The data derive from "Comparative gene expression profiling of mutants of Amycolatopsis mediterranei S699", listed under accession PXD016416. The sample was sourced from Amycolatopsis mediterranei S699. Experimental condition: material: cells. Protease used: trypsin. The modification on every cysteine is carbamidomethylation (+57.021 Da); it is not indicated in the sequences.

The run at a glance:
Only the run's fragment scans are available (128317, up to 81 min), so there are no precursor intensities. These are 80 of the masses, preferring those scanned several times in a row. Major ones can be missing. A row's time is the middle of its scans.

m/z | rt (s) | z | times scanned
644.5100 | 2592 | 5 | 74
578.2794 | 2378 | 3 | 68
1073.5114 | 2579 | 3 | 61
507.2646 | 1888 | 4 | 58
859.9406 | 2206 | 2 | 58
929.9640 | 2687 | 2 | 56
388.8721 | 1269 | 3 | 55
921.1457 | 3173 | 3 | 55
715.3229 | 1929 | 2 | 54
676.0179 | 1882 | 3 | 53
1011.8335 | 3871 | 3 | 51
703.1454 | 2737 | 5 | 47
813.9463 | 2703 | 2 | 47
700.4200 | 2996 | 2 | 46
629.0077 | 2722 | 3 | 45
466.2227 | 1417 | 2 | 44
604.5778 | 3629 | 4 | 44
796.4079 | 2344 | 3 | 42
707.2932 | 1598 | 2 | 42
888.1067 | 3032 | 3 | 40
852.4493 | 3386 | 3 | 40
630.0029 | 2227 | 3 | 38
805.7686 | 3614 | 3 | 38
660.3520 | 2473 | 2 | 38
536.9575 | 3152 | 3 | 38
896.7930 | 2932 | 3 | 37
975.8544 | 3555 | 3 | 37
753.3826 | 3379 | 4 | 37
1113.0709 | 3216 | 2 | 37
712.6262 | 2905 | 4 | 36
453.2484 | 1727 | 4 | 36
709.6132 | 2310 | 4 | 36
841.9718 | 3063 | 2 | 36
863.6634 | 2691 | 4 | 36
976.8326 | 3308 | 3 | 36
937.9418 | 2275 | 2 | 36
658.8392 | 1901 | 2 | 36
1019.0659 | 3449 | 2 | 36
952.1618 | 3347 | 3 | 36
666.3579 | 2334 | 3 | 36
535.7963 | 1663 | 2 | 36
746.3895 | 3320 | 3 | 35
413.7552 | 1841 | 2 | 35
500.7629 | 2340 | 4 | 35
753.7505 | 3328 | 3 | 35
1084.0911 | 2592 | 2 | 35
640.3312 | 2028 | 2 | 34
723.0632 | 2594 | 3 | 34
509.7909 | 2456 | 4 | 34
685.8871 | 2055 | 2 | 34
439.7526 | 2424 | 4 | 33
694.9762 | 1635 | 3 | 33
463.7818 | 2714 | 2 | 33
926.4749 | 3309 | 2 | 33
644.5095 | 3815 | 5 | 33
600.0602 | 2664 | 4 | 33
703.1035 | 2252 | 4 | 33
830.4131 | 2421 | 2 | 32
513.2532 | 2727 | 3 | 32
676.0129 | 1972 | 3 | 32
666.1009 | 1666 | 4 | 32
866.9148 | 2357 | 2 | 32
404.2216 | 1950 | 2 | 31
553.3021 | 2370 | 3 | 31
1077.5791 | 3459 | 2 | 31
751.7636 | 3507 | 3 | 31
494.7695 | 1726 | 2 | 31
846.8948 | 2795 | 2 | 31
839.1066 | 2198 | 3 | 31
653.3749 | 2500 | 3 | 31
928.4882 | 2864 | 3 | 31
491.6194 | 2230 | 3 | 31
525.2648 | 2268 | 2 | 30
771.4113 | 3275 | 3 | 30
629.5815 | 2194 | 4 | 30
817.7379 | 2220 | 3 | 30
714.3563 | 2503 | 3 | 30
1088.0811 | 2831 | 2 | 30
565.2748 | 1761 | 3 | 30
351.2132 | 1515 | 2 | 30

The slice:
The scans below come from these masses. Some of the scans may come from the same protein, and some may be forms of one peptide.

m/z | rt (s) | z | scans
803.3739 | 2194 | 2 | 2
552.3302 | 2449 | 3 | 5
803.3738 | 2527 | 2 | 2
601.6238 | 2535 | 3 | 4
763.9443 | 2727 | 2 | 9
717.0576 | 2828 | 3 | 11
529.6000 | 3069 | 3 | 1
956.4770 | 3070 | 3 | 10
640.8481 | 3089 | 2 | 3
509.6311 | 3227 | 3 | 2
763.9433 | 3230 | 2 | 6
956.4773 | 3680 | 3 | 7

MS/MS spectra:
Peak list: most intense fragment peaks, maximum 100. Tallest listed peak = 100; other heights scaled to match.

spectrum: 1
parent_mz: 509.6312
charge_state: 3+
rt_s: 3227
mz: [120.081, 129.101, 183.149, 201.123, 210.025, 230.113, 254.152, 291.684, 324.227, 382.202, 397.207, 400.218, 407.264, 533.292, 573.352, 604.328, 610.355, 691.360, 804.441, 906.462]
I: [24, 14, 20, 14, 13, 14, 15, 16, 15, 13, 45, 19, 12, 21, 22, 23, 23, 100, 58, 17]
Peptide candidates:
* LGTQPIILSASEGLK [90%]
Annotated peaks:
* 129.101 = y1-H2O
* 201.123 = internal-LS
* 230.113 = internal-TQ
* 254.152 = b3-H2O
* 324.227 = internal-PII
* 400.218 = b4
* 533.292 = y5
* 604.328 = y6
* 610.355 = b6
* 691.360 = y7
* 804.441 = y8

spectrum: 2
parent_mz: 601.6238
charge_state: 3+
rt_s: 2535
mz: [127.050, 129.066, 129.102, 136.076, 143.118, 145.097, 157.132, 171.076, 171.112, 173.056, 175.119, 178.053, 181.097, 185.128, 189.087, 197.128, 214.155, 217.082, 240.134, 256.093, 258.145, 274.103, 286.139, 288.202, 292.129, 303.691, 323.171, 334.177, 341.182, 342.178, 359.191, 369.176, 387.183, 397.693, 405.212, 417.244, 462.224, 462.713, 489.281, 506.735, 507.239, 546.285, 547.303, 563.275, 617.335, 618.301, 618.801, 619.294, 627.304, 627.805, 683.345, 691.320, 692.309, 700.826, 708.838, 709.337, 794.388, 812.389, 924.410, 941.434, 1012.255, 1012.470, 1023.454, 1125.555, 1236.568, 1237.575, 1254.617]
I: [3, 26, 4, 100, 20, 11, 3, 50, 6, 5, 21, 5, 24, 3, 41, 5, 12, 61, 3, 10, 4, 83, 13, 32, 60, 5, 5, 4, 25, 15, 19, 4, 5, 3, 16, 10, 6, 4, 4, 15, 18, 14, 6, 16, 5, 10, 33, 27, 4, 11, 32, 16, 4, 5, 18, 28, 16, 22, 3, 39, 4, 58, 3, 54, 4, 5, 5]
Peptide candidates:
* TDGLYQLAEEHEELR [99%]
Annotated peaks:
* 136.076 = Imm-Y
* 143.118 = internal-GL-CO
* 157.132 = internal-LA-CO
* 171.112 = internal-GL
* 173.056 = internal-DG
* 175.119 = y1
* 185.128 = internal-LA
* 189.087 = a2
* 217.082 = b2
* 256.093 = b3-H2O
* 274.103 = b3
* 286.139 = internal-DGL
* 288.202 = y2
* 292.129 = internal-YQ
* 334.177 = internal-GLY
* 342.178 = y5²⁺
* 359.191 = a4
* 369.176 = b4-H2O
* 387.183 = b4
* 397.693 = y6-H2O²⁺
* 405.212 = internal-LYQ
* 417.244 = y3
* 462.713 = y7-NH3²⁺
* 506.735 = y8²⁺
* 507.239 = y8²⁺+i
* 546.285 = y4
* 563.275 = y9²⁺
* 618.301 = y10-H2O²⁺
* 618.801 = y10-NH3²⁺
* 627.304 = y10²⁺
* 683.345 = y5
* 708.838 = y11²⁺
* 709.337 = y11²⁺+i
* 794.388 = y6-H2O
* 812.389 = y6
* 924.410 = y7-NH3
* 941.434 = y7
* 1012.470 = y8
* 1125.555 = y9
* 1236.568 = y10-NH3
* 1237.575 = y10-NH3+i

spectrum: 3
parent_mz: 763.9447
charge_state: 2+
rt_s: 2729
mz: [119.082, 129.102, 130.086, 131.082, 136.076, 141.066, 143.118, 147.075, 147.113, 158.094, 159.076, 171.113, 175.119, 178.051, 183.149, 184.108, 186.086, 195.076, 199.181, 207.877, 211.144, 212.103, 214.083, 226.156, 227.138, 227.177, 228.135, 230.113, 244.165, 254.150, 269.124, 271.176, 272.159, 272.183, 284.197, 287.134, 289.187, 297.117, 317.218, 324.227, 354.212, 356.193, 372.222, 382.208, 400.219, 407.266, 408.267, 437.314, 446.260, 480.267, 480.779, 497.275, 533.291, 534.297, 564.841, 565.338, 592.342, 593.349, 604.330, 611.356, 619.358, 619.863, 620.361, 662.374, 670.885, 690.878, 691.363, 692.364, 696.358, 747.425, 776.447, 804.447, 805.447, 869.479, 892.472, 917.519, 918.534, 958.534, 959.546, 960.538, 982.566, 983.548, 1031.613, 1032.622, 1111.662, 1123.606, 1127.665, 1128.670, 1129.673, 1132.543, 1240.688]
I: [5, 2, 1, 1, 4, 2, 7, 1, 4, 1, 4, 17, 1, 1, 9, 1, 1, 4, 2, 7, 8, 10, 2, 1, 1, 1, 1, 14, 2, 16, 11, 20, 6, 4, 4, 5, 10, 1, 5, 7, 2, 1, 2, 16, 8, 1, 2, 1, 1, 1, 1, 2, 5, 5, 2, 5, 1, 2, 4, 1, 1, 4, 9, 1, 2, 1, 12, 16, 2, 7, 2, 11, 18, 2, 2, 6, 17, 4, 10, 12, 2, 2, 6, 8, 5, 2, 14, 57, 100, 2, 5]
Same neutral mass as scan 1, at another charge, but 8 min earlier. The peaks in common include scan 1's b4, y5, y6, y7 and y8.
Peptide candidates:
* LGTQPIILSASEGLK [99%]
Annotated peaks:
* 129.102 = y1-H2O
* 130.086 = y1-NH3
* 143.118 = a2
* 147.113 = y1
* 171.113 = b2
* 244.165 = a3
* 254.150 = b3-H2O
* 269.124 = internal-GTQ-H2O
* 272.159 = b3
* 287.134 = internal-GTQ
* 317.218 = y3
* 324.227 = internal-PII
* 372.222 = a4
* 382.208 = b4-H2O
* 400.219 = b4
* 437.314 = internal-PIIL
* 446.260 = y4
* 497.275 = b5
* 533.291 = y5
* 592.342 = b6-H2O
* 604.330 = y6
* 619.358 = y12-H2O²⁺
* 691.363 = y7
* 804.447 = y8
* 917.519 = y9
* 1127.665 = y11

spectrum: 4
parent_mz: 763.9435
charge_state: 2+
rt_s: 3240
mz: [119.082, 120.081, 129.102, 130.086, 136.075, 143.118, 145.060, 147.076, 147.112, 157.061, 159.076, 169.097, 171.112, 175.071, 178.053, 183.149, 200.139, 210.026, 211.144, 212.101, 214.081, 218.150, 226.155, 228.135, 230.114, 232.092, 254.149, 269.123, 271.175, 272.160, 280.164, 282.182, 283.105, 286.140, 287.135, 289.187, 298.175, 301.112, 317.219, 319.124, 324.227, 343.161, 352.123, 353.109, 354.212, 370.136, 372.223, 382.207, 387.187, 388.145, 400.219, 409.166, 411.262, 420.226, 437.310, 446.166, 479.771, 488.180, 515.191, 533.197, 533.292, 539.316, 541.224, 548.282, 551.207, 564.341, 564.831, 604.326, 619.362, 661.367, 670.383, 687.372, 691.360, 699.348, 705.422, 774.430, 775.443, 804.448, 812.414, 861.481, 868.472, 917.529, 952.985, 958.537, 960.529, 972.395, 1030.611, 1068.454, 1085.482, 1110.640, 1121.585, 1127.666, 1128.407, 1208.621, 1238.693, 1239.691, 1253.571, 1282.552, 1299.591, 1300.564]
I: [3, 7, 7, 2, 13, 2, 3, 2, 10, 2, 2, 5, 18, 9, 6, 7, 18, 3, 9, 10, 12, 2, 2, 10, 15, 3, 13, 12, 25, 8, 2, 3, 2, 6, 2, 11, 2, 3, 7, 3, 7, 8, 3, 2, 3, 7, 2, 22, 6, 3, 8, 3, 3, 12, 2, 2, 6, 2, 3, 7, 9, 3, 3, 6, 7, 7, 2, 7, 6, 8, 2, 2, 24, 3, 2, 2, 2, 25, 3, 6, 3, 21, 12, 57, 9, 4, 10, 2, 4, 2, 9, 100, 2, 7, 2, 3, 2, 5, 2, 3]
Same neutral mass as scan 1, in a different charge state and at about the same time. Shared peaks include that scan's b4, y5, y6, y7 and y8.
Peptide candidates:
* LGTQPIILSASEGLK [99%]
Annotated peaks:
* 129.102 = y1-H2O
* 130.086 = y1-NH3
* 143.118 = a2
* 147.112 = y1
* 171.112 = b2
* 254.149 = b3-H2O
* 269.123 = internal-GTQ-H2O
* 272.160 = b3
* 287.135 = internal-GTQ
* 317.219 = y3
* 324.227 = internal-PII
* 372.223 = a4
* 382.207 = b4-H2O
* 387.187 = internal-SEGL
* 400.219 = b4
* 437.310 = internal-PIIL
* 533.292 = y5
* 564.341 = y11²⁺
* 604.326 = y6
* 619.362 = y12-H2O²⁺
* 670.383 = y13-NH3²⁺
* 691.360 = y7
* 705.422 = b7-H2O
* 804.448 = y8
* 917.529 = y9
* 1030.611 = y10
* 1110.640 = y11-NH3
* 1127.666 = y11
* 1238.693 = y12-NH3
* 1239.691 = y12-NH3+i
Probably mixed in: SSGSSYPSLLQCLK, 2+, precursor 763.88. Ions: b2 175.071, b3 232.092, b4 319.124, y3 420.226, y4 548.282, y5 661.367, y7 861.481, y8 958.537

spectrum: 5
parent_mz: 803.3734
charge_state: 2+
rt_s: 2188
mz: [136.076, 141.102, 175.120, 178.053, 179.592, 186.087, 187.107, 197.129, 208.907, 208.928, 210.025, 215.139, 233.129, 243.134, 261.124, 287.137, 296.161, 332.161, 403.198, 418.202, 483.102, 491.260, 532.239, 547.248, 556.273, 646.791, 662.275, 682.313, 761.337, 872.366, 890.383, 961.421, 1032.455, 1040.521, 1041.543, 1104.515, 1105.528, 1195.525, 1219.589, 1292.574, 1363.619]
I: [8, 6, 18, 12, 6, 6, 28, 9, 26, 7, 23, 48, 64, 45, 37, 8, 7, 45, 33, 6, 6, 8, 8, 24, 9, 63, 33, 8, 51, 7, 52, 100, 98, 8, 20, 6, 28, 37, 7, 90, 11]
Peptide candidates:
* EIAPYAAEVDENER [99%]
Annotated peaks:
* 136.076 = Imm-Y
* 175.120 = y1
* 215.139 = a2
* 233.129 = internal-PY-CO
* 243.134 = b2
* 261.124 = internal-PY
* 287.137 = y2-NH3
* 296.161 = b3-H2O
* 332.161 = internal-APY
* 403.198 = internal-APYA
* 418.202 = y3
* 532.239 = internal-PYAAE
* 547.248 = y4
* 556.273 = b5-H2O
* 646.791 = y11²⁺
* 662.275 = y5
* 682.313 = y12²⁺
* 761.337 = y6
* 872.366 = y7-H2O
* 890.383 = y7
* 961.421 = y8
* 1032.455 = y9
* 1195.525 = y10
* 1292.574 = y11
* 1363.619 = y12

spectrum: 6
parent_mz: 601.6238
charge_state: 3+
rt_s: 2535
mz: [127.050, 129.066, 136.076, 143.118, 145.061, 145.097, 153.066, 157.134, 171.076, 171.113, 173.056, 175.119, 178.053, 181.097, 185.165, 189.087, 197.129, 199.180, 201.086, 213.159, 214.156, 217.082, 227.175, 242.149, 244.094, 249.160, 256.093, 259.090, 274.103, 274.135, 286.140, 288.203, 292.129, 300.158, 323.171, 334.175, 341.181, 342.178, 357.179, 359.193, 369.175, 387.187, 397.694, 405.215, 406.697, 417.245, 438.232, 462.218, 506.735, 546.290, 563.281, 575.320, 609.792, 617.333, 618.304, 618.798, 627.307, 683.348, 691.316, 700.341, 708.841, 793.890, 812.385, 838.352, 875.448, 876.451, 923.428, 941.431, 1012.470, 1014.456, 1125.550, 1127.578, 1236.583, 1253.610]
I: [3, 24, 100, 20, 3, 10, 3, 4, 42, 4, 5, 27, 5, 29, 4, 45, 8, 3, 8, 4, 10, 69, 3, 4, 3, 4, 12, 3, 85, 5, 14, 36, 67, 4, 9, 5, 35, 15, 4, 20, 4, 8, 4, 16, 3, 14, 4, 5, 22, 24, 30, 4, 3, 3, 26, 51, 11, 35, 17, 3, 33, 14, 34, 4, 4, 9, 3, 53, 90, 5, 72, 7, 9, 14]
The same precursor as scan 2 and at about the same time. Shared peaks include scan 2's y6, y7, y8, y8²⁺, y9, y9²⁺, y10²⁺ and y11²⁺.
Peptide candidates:
* TDGLYQLAEEHEELR [99%]
Annotated peaks:
* 136.076 = Imm-Y
* 143.118 = internal-GL-CO
* 145.061 = internal-DG-CO
* 171.113 = internal-GL
* 173.056 = internal-DG
* 175.119 = y1
* 189.087 = a2
* 201.086 = internal-AE
* 214.156 = internal-QL-CO
* 217.082 = b2
* 242.149 = internal-QL
* 256.093 = b3-H2O
* 259.090 = internal-EE
* 274.103 = b3
* 286.140 = internal-DGL
* 288.203 = y2
* 292.129 = internal-YQ
* 334.175 = internal-GLY
* 342.178 = y5²⁺
* 359.193 = a4
* 369.175 = b4-H2O
* 387.187 = b4
* 397.694 = y6-H2O²⁺
* 405.215 = internal-LYQ
* 406.697 = y6²⁺
* 417.245 = y3
* 462.218 = y7-H2O²⁺
* 506.735 = y8²⁺
* 546.290 = y4
* 563.281 = y9²⁺
* 618.304 = y10-H2O²⁺
* 618.798 = y10-NH3²⁺
* 627.307 = y10²⁺
* 683.348 = y5
* 708.841 = y11²⁺
* 793.890 = y13²⁺
* 812.385 = y6
* 923.428 = y7-H2O
* 941.431 = y7
* 1012.470 = y8
* 1125.550 = y9
* 1236.583 = y10-NH3
* 1253.610 = y10

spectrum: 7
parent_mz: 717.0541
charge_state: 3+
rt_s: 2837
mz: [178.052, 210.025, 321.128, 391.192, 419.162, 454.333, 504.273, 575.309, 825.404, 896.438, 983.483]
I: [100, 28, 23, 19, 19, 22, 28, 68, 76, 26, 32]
Peptide candidates:
* KLVLPSIASGEASASYALSER [90%]
Annotated peaks:
* 391.192 = y3
* 454.333 = b4
* 504.273 = y4
* 575.309 = y5
* 825.404 = y7
* 896.438 = y8
* 983.483 = y9

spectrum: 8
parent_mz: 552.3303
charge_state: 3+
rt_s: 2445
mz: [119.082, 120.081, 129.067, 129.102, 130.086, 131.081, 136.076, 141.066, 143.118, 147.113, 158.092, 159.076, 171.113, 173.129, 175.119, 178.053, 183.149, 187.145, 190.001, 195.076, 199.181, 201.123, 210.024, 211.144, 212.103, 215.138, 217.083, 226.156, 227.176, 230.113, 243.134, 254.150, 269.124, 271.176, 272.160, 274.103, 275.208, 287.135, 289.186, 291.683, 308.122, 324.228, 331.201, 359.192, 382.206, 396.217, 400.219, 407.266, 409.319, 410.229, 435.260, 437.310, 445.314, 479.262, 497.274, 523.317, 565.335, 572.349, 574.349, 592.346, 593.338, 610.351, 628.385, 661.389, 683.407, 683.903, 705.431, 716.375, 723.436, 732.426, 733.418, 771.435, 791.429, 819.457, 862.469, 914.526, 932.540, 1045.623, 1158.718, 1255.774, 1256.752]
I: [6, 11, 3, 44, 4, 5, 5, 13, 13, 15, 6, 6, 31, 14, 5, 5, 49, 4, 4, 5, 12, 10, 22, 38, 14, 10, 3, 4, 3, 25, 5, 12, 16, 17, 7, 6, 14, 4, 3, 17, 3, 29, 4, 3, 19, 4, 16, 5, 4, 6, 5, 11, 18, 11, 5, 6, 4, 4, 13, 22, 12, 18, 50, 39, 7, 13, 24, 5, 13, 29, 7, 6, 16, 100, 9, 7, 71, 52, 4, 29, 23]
Against scan 3, the neutral mass is about 128.09 Da heavier. Recurring here: scan 3's b2, b3, b4, b5 and y1. Shifted by that mass: scan 3's y3 to 445.314 (y4 here), y4 to 574.349 (y5 here), y5 to 661.389 (y6 here), y6 to 732.426 (y7 here), y7 to 819.457 (y8 here).
Peptide candidates:
* LGTQPIILSASEGLKK [99%]
Annotated peaks:
* 129.102 = y1-H2O
* 130.086 = y1-NH3
* 131.081 = internal-GT-CO
* 141.066 = internal-GT-H2O
* 143.118 = a2
* 147.113 = y1
* 159.076 = internal-GT
* 171.113 = b2
* 173.129 = internal-LS-CO
* 183.149 = internal-PI-CO
* 199.181 = internal-II-CO
* 201.123 = internal-LS
* 211.144 = internal-PI
* 212.103 = internal-TQ-H2O
* 217.083 = internal-SE
* 227.176 = internal-II
* 230.113 = internal-TQ
* 254.150 = b3-H2O
* 269.124 = internal-GTQ-H2O
* 272.160 = b3
* 274.103 = internal-SEG
* 275.208 = y2
* 287.135 = internal-GTQ
* 324.228 = internal-PII
* 331.201 = y6²⁺
* 359.192 = internal-LSAS
* 382.206 = b4-H2O
* 400.219 = b4
* 410.229 = y8²⁺
* 437.310 = internal-PIIL
* 445.314 = y4
* 479.262 = b5-H2O
* 497.274 = b5
* 523.317 = y10²⁺
* 574.349 = y5
* 592.346 = b6-H2O
* 610.351 = b6
* 628.385 = y12²⁺
* 661.389 = y6
* 683.407 = y13-H2O²⁺
* 683.903 = y13-NH3²⁺
* 705.431 = b7-H2O
* 723.436 = b7
* 732.426 = y7
* 819.457 = y8
* 914.526 = y9-H2O
* 932.540 = y9
* 1045.623 = y10
* 1158.718 = y11
* 1255.774 = y12

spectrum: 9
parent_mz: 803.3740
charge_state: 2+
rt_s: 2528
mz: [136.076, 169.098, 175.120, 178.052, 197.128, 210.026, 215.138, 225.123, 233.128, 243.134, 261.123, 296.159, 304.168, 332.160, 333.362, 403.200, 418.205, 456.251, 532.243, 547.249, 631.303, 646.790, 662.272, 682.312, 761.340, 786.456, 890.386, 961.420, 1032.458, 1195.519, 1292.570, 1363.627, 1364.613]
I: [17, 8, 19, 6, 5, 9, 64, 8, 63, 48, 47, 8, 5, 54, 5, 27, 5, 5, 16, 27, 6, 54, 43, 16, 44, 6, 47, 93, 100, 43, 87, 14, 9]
The same precursor as scan 5, but 6 min later. Recurring here: that scan's y7, y8, y9, y10, y11, y11²⁺, y12 and y12²⁺.
Peptide candidates:
* EIAPYAAEVDENER [99%]
Annotated peaks:
* 136.076 = Imm-Y
* 169.098 = internal-AP
* 175.120 = y1
* 215.138 = a2
* 225.123 = b2-H2O
* 233.128 = internal-PY-CO
* 243.134 = b2
* 261.123 = internal-PY
* 296.159 = b3-H2O
* 332.160 = internal-APY
* 403.200 = internal-APYA
* 418.205 = y3
* 532.243 = internal-PYAAE
* 547.249 = y4
* 646.790 = y11²⁺
* 662.272 = y5
* 682.312 = y12²⁺
* 761.340 = y6
* 890.386 = y7
* 961.420 = y8
* 1032.458 = y9
* 1195.519 = y10
* 1292.570 = y11
* 1363.627 = y12

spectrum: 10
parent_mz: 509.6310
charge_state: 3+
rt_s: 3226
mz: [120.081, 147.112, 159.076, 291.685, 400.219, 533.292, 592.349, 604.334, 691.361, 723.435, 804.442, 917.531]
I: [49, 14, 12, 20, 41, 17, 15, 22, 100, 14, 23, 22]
The same precursor as scan 1 and at about the same time. Shared peaks include scan 1's b4, y5, y6, y7 and y8.
Peptide candidates:
* LGTQPIILSASEGLK [99%]
Annotated peaks:
* 147.112 = y1
* 159.076 = internal-GT
* 400.219 = b4
* 533.292 = y5
* 592.349 = b6-H2O
* 604.334 = y6
* 691.361 = y7
* 723.435 = b7
* 804.442 = y8
* 917.531 = y9

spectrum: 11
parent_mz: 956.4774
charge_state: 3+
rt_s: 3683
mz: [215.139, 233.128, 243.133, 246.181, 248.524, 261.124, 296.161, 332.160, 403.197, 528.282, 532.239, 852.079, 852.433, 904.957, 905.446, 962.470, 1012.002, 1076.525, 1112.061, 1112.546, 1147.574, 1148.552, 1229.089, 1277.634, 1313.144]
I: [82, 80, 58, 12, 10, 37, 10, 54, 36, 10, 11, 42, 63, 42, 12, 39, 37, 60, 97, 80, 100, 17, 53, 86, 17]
Compared with scan 9, this peptide measures about 1261.68 Da heavier. Shared peaks include that scan's b2. Shifted by that mass, divided by the ion's charge: that scan's y11²⁺ to 1277.634 (y22²⁺ here), y12²⁺ to 1313.144 (y23²⁺ here).
Peptide candidates:
* EIAPYAAEVDENERYPIEAYNALVK [90%]
Annotated peaks:
* 215.139 = a2
* 233.128 = internal-PY-CO
* 243.133 = b2
* 246.181 = y2
* 261.124 = internal-PY
* 296.161 = b3-H2O
* 332.160 = internal-APY
* 403.197 = internal-APYA
* 532.239 = internal-PYAAE
* 904.957 = y15²⁺
* 962.470 = y16²⁺
* 1012.002 = y17²⁺
* 1076.525 = y18²⁺
* 1112.061 = y19²⁺
* 1147.574 = y20²⁺
* 1229.089 = y21²⁺
* 1277.634 = y22²⁺
* 1313.144 = y23²⁺

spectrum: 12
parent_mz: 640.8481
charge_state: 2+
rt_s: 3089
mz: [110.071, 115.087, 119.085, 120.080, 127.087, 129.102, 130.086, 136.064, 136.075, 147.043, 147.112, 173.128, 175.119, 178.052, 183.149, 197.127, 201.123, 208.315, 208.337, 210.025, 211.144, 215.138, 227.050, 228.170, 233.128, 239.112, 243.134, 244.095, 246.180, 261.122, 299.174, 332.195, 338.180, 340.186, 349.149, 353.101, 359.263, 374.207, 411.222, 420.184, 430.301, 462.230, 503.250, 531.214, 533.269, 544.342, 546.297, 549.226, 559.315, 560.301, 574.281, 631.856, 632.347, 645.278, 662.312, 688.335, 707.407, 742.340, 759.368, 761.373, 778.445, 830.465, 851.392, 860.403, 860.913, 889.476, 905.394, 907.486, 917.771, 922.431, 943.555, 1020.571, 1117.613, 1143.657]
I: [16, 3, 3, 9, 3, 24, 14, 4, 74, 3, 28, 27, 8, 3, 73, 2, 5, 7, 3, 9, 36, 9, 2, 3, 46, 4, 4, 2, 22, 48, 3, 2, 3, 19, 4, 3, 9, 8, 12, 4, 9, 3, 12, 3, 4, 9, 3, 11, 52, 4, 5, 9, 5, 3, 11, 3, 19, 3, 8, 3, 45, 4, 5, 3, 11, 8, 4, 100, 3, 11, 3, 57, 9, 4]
Peptide candidates:
* YPIEAYNALVK [99%]
Annotated peaks:
* 129.102 = y1-H2O
* 130.086 = y1-NH3
* 136.075 = Imm-Y
* 147.112 = y1
* 183.149 = internal-PI-CO
* 211.144 = internal-PI
* 215.138 = internal-IE-CO
* 228.170 = y2-H2O
* 233.128 = a2
* 243.134 = internal-IE
* 246.180 = y2
* 261.122 = b2
* 340.186 = internal-PIE
* 349.149 = internal-AYN
* 359.263 = y3
* 374.207 = b3
* 411.222 = internal-PIEA
* 420.184 = internal-AYNA
* 430.301 = y4
* 462.230 = internal-YNAL
* 503.250 = b4
* 544.342 = y5
* 559.315 = y10²⁺
* 574.281 = b5
* 707.407 = y6
* 778.445 = y7
* 851.392 = b7
* 889.476 = y8-H2O
* 905.394 = b8-NH3
* 907.486 = y8
* 922.431 = b8
* 1020.571 = y9
* 1117.613 = y10

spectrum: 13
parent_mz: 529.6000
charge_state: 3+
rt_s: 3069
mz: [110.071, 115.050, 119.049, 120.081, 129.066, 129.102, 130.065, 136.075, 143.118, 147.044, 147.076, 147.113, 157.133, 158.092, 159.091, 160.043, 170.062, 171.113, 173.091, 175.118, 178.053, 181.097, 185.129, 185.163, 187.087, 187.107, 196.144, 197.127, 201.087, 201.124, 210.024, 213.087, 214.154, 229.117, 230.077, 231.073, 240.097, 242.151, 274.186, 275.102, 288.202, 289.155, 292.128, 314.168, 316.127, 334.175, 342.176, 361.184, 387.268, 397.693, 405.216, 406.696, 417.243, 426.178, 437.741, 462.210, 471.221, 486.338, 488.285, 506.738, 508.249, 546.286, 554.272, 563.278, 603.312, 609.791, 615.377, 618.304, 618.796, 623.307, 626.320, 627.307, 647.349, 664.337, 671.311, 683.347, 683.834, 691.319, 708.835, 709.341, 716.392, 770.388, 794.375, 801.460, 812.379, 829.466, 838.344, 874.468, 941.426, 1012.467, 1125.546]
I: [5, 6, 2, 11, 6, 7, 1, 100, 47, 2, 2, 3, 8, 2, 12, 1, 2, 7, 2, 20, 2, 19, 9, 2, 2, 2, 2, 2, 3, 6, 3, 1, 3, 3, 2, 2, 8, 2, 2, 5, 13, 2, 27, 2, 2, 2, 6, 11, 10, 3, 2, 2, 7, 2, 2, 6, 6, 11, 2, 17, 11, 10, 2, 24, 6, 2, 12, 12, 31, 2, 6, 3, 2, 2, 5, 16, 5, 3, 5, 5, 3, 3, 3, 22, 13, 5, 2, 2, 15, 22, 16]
Compared with scan 2, this peptide measures about 216.07 Da lighter. Shared peaks include that scan's y6, y7, y8, y8²⁺, y9, y9²⁺, y10²⁺ and y11²⁺. Moved by the same mass: that scan's b4 to 171.113 (b2 here).
Peptide candidates:
* GLYQLAEEHEELR [99%]
Annotated peaks:
* 110.071 = Imm-H
* 136.075 = Imm-Y
* 143.118 = a2
* 157.133 = internal-LA-CO
* 158.092 = y1-NH3
* 171.113 = b2
* 173.091 = internal-AE-CO
* 175.118 = y1
* 185.129 = internal-LA
* 201.087 = internal-AE
* 214.154 = internal-QL-CO
* 242.151 = internal-QL
* 288.202 = y2
* 292.128 = internal-YQ
* 314.168 = internal-LAE
* 334.175 = b3
* 342.176 = y5²⁺
* 397.693 = y6-H2O²⁺
* 406.696 = y6²⁺
* 417.243 = y3
* 462.210 = y7-H2O²⁺
* 471.221 = y7²⁺
* 506.738 = y8²⁺
* 546.286 = y4
* 554.272 = y9-H2O²⁺
* 563.278 = y9²⁺
* 618.304 = y10-H2O²⁺
* 618.796 = y10-NH3²⁺
* 627.307 = y10²⁺
* 683.347 = y5
* 708.835 = y11²⁺
* 709.341 = y11²⁺+i
* 794.375 = y6-H2O
* 812.379 = y6
* 941.426 = y7
* 1012.467 = y8
* 1125.546 = y9

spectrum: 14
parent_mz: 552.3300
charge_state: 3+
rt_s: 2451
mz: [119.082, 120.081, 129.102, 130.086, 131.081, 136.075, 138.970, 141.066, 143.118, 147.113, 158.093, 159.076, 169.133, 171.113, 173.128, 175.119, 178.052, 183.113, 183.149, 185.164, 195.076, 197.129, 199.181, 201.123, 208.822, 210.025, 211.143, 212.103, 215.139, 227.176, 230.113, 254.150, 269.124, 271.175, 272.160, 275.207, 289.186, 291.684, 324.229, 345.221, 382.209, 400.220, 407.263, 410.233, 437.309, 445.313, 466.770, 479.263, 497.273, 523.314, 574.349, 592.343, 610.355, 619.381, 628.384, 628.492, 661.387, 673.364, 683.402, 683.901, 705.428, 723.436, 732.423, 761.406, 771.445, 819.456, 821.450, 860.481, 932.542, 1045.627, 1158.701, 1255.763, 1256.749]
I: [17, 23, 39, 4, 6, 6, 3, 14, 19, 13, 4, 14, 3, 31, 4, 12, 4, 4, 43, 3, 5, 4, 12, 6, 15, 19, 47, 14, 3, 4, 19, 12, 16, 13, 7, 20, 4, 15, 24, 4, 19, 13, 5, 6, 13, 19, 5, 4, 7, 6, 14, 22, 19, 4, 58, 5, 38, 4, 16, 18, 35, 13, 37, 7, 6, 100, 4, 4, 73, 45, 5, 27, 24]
Same precursor as scan 8 and at about the same time. Shared peaks include that scan's y8, y8²⁺, y9, y10, y10²⁺, y11, y12 and y12²⁺.
Peptide candidates:
* LGTQPIILSASEGLKK [99%]
Annotated peaks:
* 129.102 = y1-H2O
* 130.086 = y1-NH3
* 131.081 = internal-GT-CO
* 141.066 = internal-GT-H2O
* 143.118 = a2
* 147.113 = y1
* 159.076 = internal-GT
* 171.113 = b2
* 173.128 = internal-LS-CO
* 183.113 = internal-LS-H2O
* 183.149 = internal-PI-CO
* 199.181 = internal-II-CO
* 201.123 = internal-LS
* 211.143 = internal-PI
* 212.103 = internal-TQ-H2O
* 227.176 = internal-II
* 230.113 = internal-TQ
* 254.150 = b3-H2O
* 272.160 = b3
* 275.207 = y2
* 324.229 = internal-PII
* 382.209 = b4-H2O
* 400.220 = b4
* 410.233 = y8²⁺
* 437.309 = internal-PIIL
* 445.313 = y4
* 466.770 = y9²⁺
* 479.263 = b5-H2O
* 497.273 = b5
* 523.314 = y10²⁺
* 574.349 = y5
* 592.343 = b6-H2O
* 610.355 = b6
* 619.381 = y12-H2O²⁺
* 628.384 = y12²⁺
* 661.387 = y6
* 683.402 = y13-H2O²⁺
* 683.901 = y13-NH3²⁺
* 705.428 = b7-H2O
* 723.436 = b7
* 732.423 = y7
* 771.445 = y15²⁺
* 819.456 = y8
* 932.542 = y9
* 1045.627 = y10
* 1158.701 = y11
* 1255.763 = y12

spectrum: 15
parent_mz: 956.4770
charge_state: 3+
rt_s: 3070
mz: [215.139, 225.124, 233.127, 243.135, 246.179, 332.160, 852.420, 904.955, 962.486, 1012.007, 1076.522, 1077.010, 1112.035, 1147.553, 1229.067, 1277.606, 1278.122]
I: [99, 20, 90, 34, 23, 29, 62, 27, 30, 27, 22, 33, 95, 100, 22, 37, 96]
The same precursor as scan 11, but 10 min earlier. Recurring here: scan 11's y2, y15²⁺, y16²⁺, y17²⁺, y18²⁺, y20²⁺, y21²⁺ and y22²⁺.
Peptide candidates:
* EIAPYAAEVDENERYPIEAYNALVK [90%]
Annotated peaks:
* 215.139 = a2
* 225.124 = b2-H2O
* 243.135 = b2
* 246.179 = y2
* 332.160 = internal-APY
* 904.955 = y15²⁺
* 962.486 = y16²⁺
* 1012.007 = y17²⁺
* 1076.522 = y18²⁺
* 1112.035 = y19²⁺
* 1147.553 = y20²⁺
* 1229.067 = y21²⁺
* 1277.606 = y22²⁺

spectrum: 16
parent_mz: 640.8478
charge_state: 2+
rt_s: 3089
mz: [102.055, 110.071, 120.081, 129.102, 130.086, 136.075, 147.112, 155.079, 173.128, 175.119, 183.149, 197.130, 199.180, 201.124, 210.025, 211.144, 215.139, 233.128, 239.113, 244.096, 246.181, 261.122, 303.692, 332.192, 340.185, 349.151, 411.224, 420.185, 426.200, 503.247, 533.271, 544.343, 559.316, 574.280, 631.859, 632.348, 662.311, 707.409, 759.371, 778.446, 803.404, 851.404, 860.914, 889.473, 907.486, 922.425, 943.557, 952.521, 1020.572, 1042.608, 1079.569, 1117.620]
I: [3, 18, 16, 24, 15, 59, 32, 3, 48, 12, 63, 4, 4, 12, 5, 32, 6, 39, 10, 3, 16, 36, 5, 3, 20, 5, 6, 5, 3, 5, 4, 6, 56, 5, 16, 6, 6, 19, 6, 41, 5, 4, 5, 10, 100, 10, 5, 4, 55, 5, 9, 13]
Same precursor as scan 12 and at about the same time. Shared peaks include that scan's y2, y5, y6, y7, y8, y9, y10 and y10²⁺.
Peptide candidates:
* YPIEAYNALVK [99%]
Annotated peaks:
* 102.055 = Imm-E
* 129.102 = y1-H2O
* 130.086 = y1-NH3
* 136.075 = Imm-Y
* 147.112 = y1
* 183.149 = internal-PI-CO
* 211.144 = internal-PI
* 233.128 = a2
* 246.181 = y2
* 261.122 = b2
* 340.185 = internal-PIE
* 349.151 = internal-AYN
* 411.224 = internal-PIEA
* 420.185 = internal-AYNA
* 503.247 = b4
* 544.343 = y5
* 559.316 = y10²⁺
* 574.280 = b5
* 707.409 = y6
* 778.446 = y7
* 851.404 = b7
* 889.473 = y8-H2O
* 907.486 = y8
* 922.425 = b8
* 1020.572 = y9
* 1117.620 = y10

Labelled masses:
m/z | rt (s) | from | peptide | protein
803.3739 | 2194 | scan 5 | EIAPYAAEVDENER | Acyl-CoA dehydrogenase (A0A9R0NRW4)
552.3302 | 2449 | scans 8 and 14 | LGTQPIILSASEGLKK | Acyl-CoA dehydrogenase (A0A9R0NRW4)
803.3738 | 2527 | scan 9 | EIAPYAAEVDENER | Acyl-CoA dehydrogenase (A0A9R0NRW4)
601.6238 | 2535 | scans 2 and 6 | TDGLYQLAEEHEELR | Acyl-CoA dehydrogenase (A0A9R0NRW4)
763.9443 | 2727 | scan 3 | LGTQPIILSASEGLK | Acyl-CoA dehydrogenase (A0A9R0NRW4)
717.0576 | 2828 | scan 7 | KLVLPSIASGEASASYALSER | Acyl-CoA dehydrogenase (A0A9R0NRW4)
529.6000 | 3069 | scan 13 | GLYQLAEEHEELR | Acyl-CoA dehydrogenase (A0A9R0NRW4)
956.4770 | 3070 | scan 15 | EIAPYAAEVDENERYPIEAYNALVK | Acyl-CoA dehydrogenase (A0A9R0NRW4)
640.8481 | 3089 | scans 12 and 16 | YPIEAYNALVK | Acyl-CoA dehydrogenase (A0A9R0NRW4)
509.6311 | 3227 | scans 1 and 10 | LGTQPIILSASEGLK | Acyl-CoA dehydrogenase (A0A9R0NRW4)
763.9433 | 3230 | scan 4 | LGTQPIILSASEGLK | Acyl-CoA dehydrogenase (A0A9R0NRW4)
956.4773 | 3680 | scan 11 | EIAPYAAEVDENERYPIEAYNALVK | Acyl-CoA dehydrogenase (A0A9R0NRW4)

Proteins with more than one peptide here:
- Scans 1, 2, 3, 4, 5, 6, 7, 8, 9, 10, 11, 12, 13, 14, 15 and 16: 8 peptides of Acyl-CoA dehydrogenase (RAM_05075, A0A9R0NRW4). These scans cover residues 2-16, 26-50 and 95-130 of its 385 residues.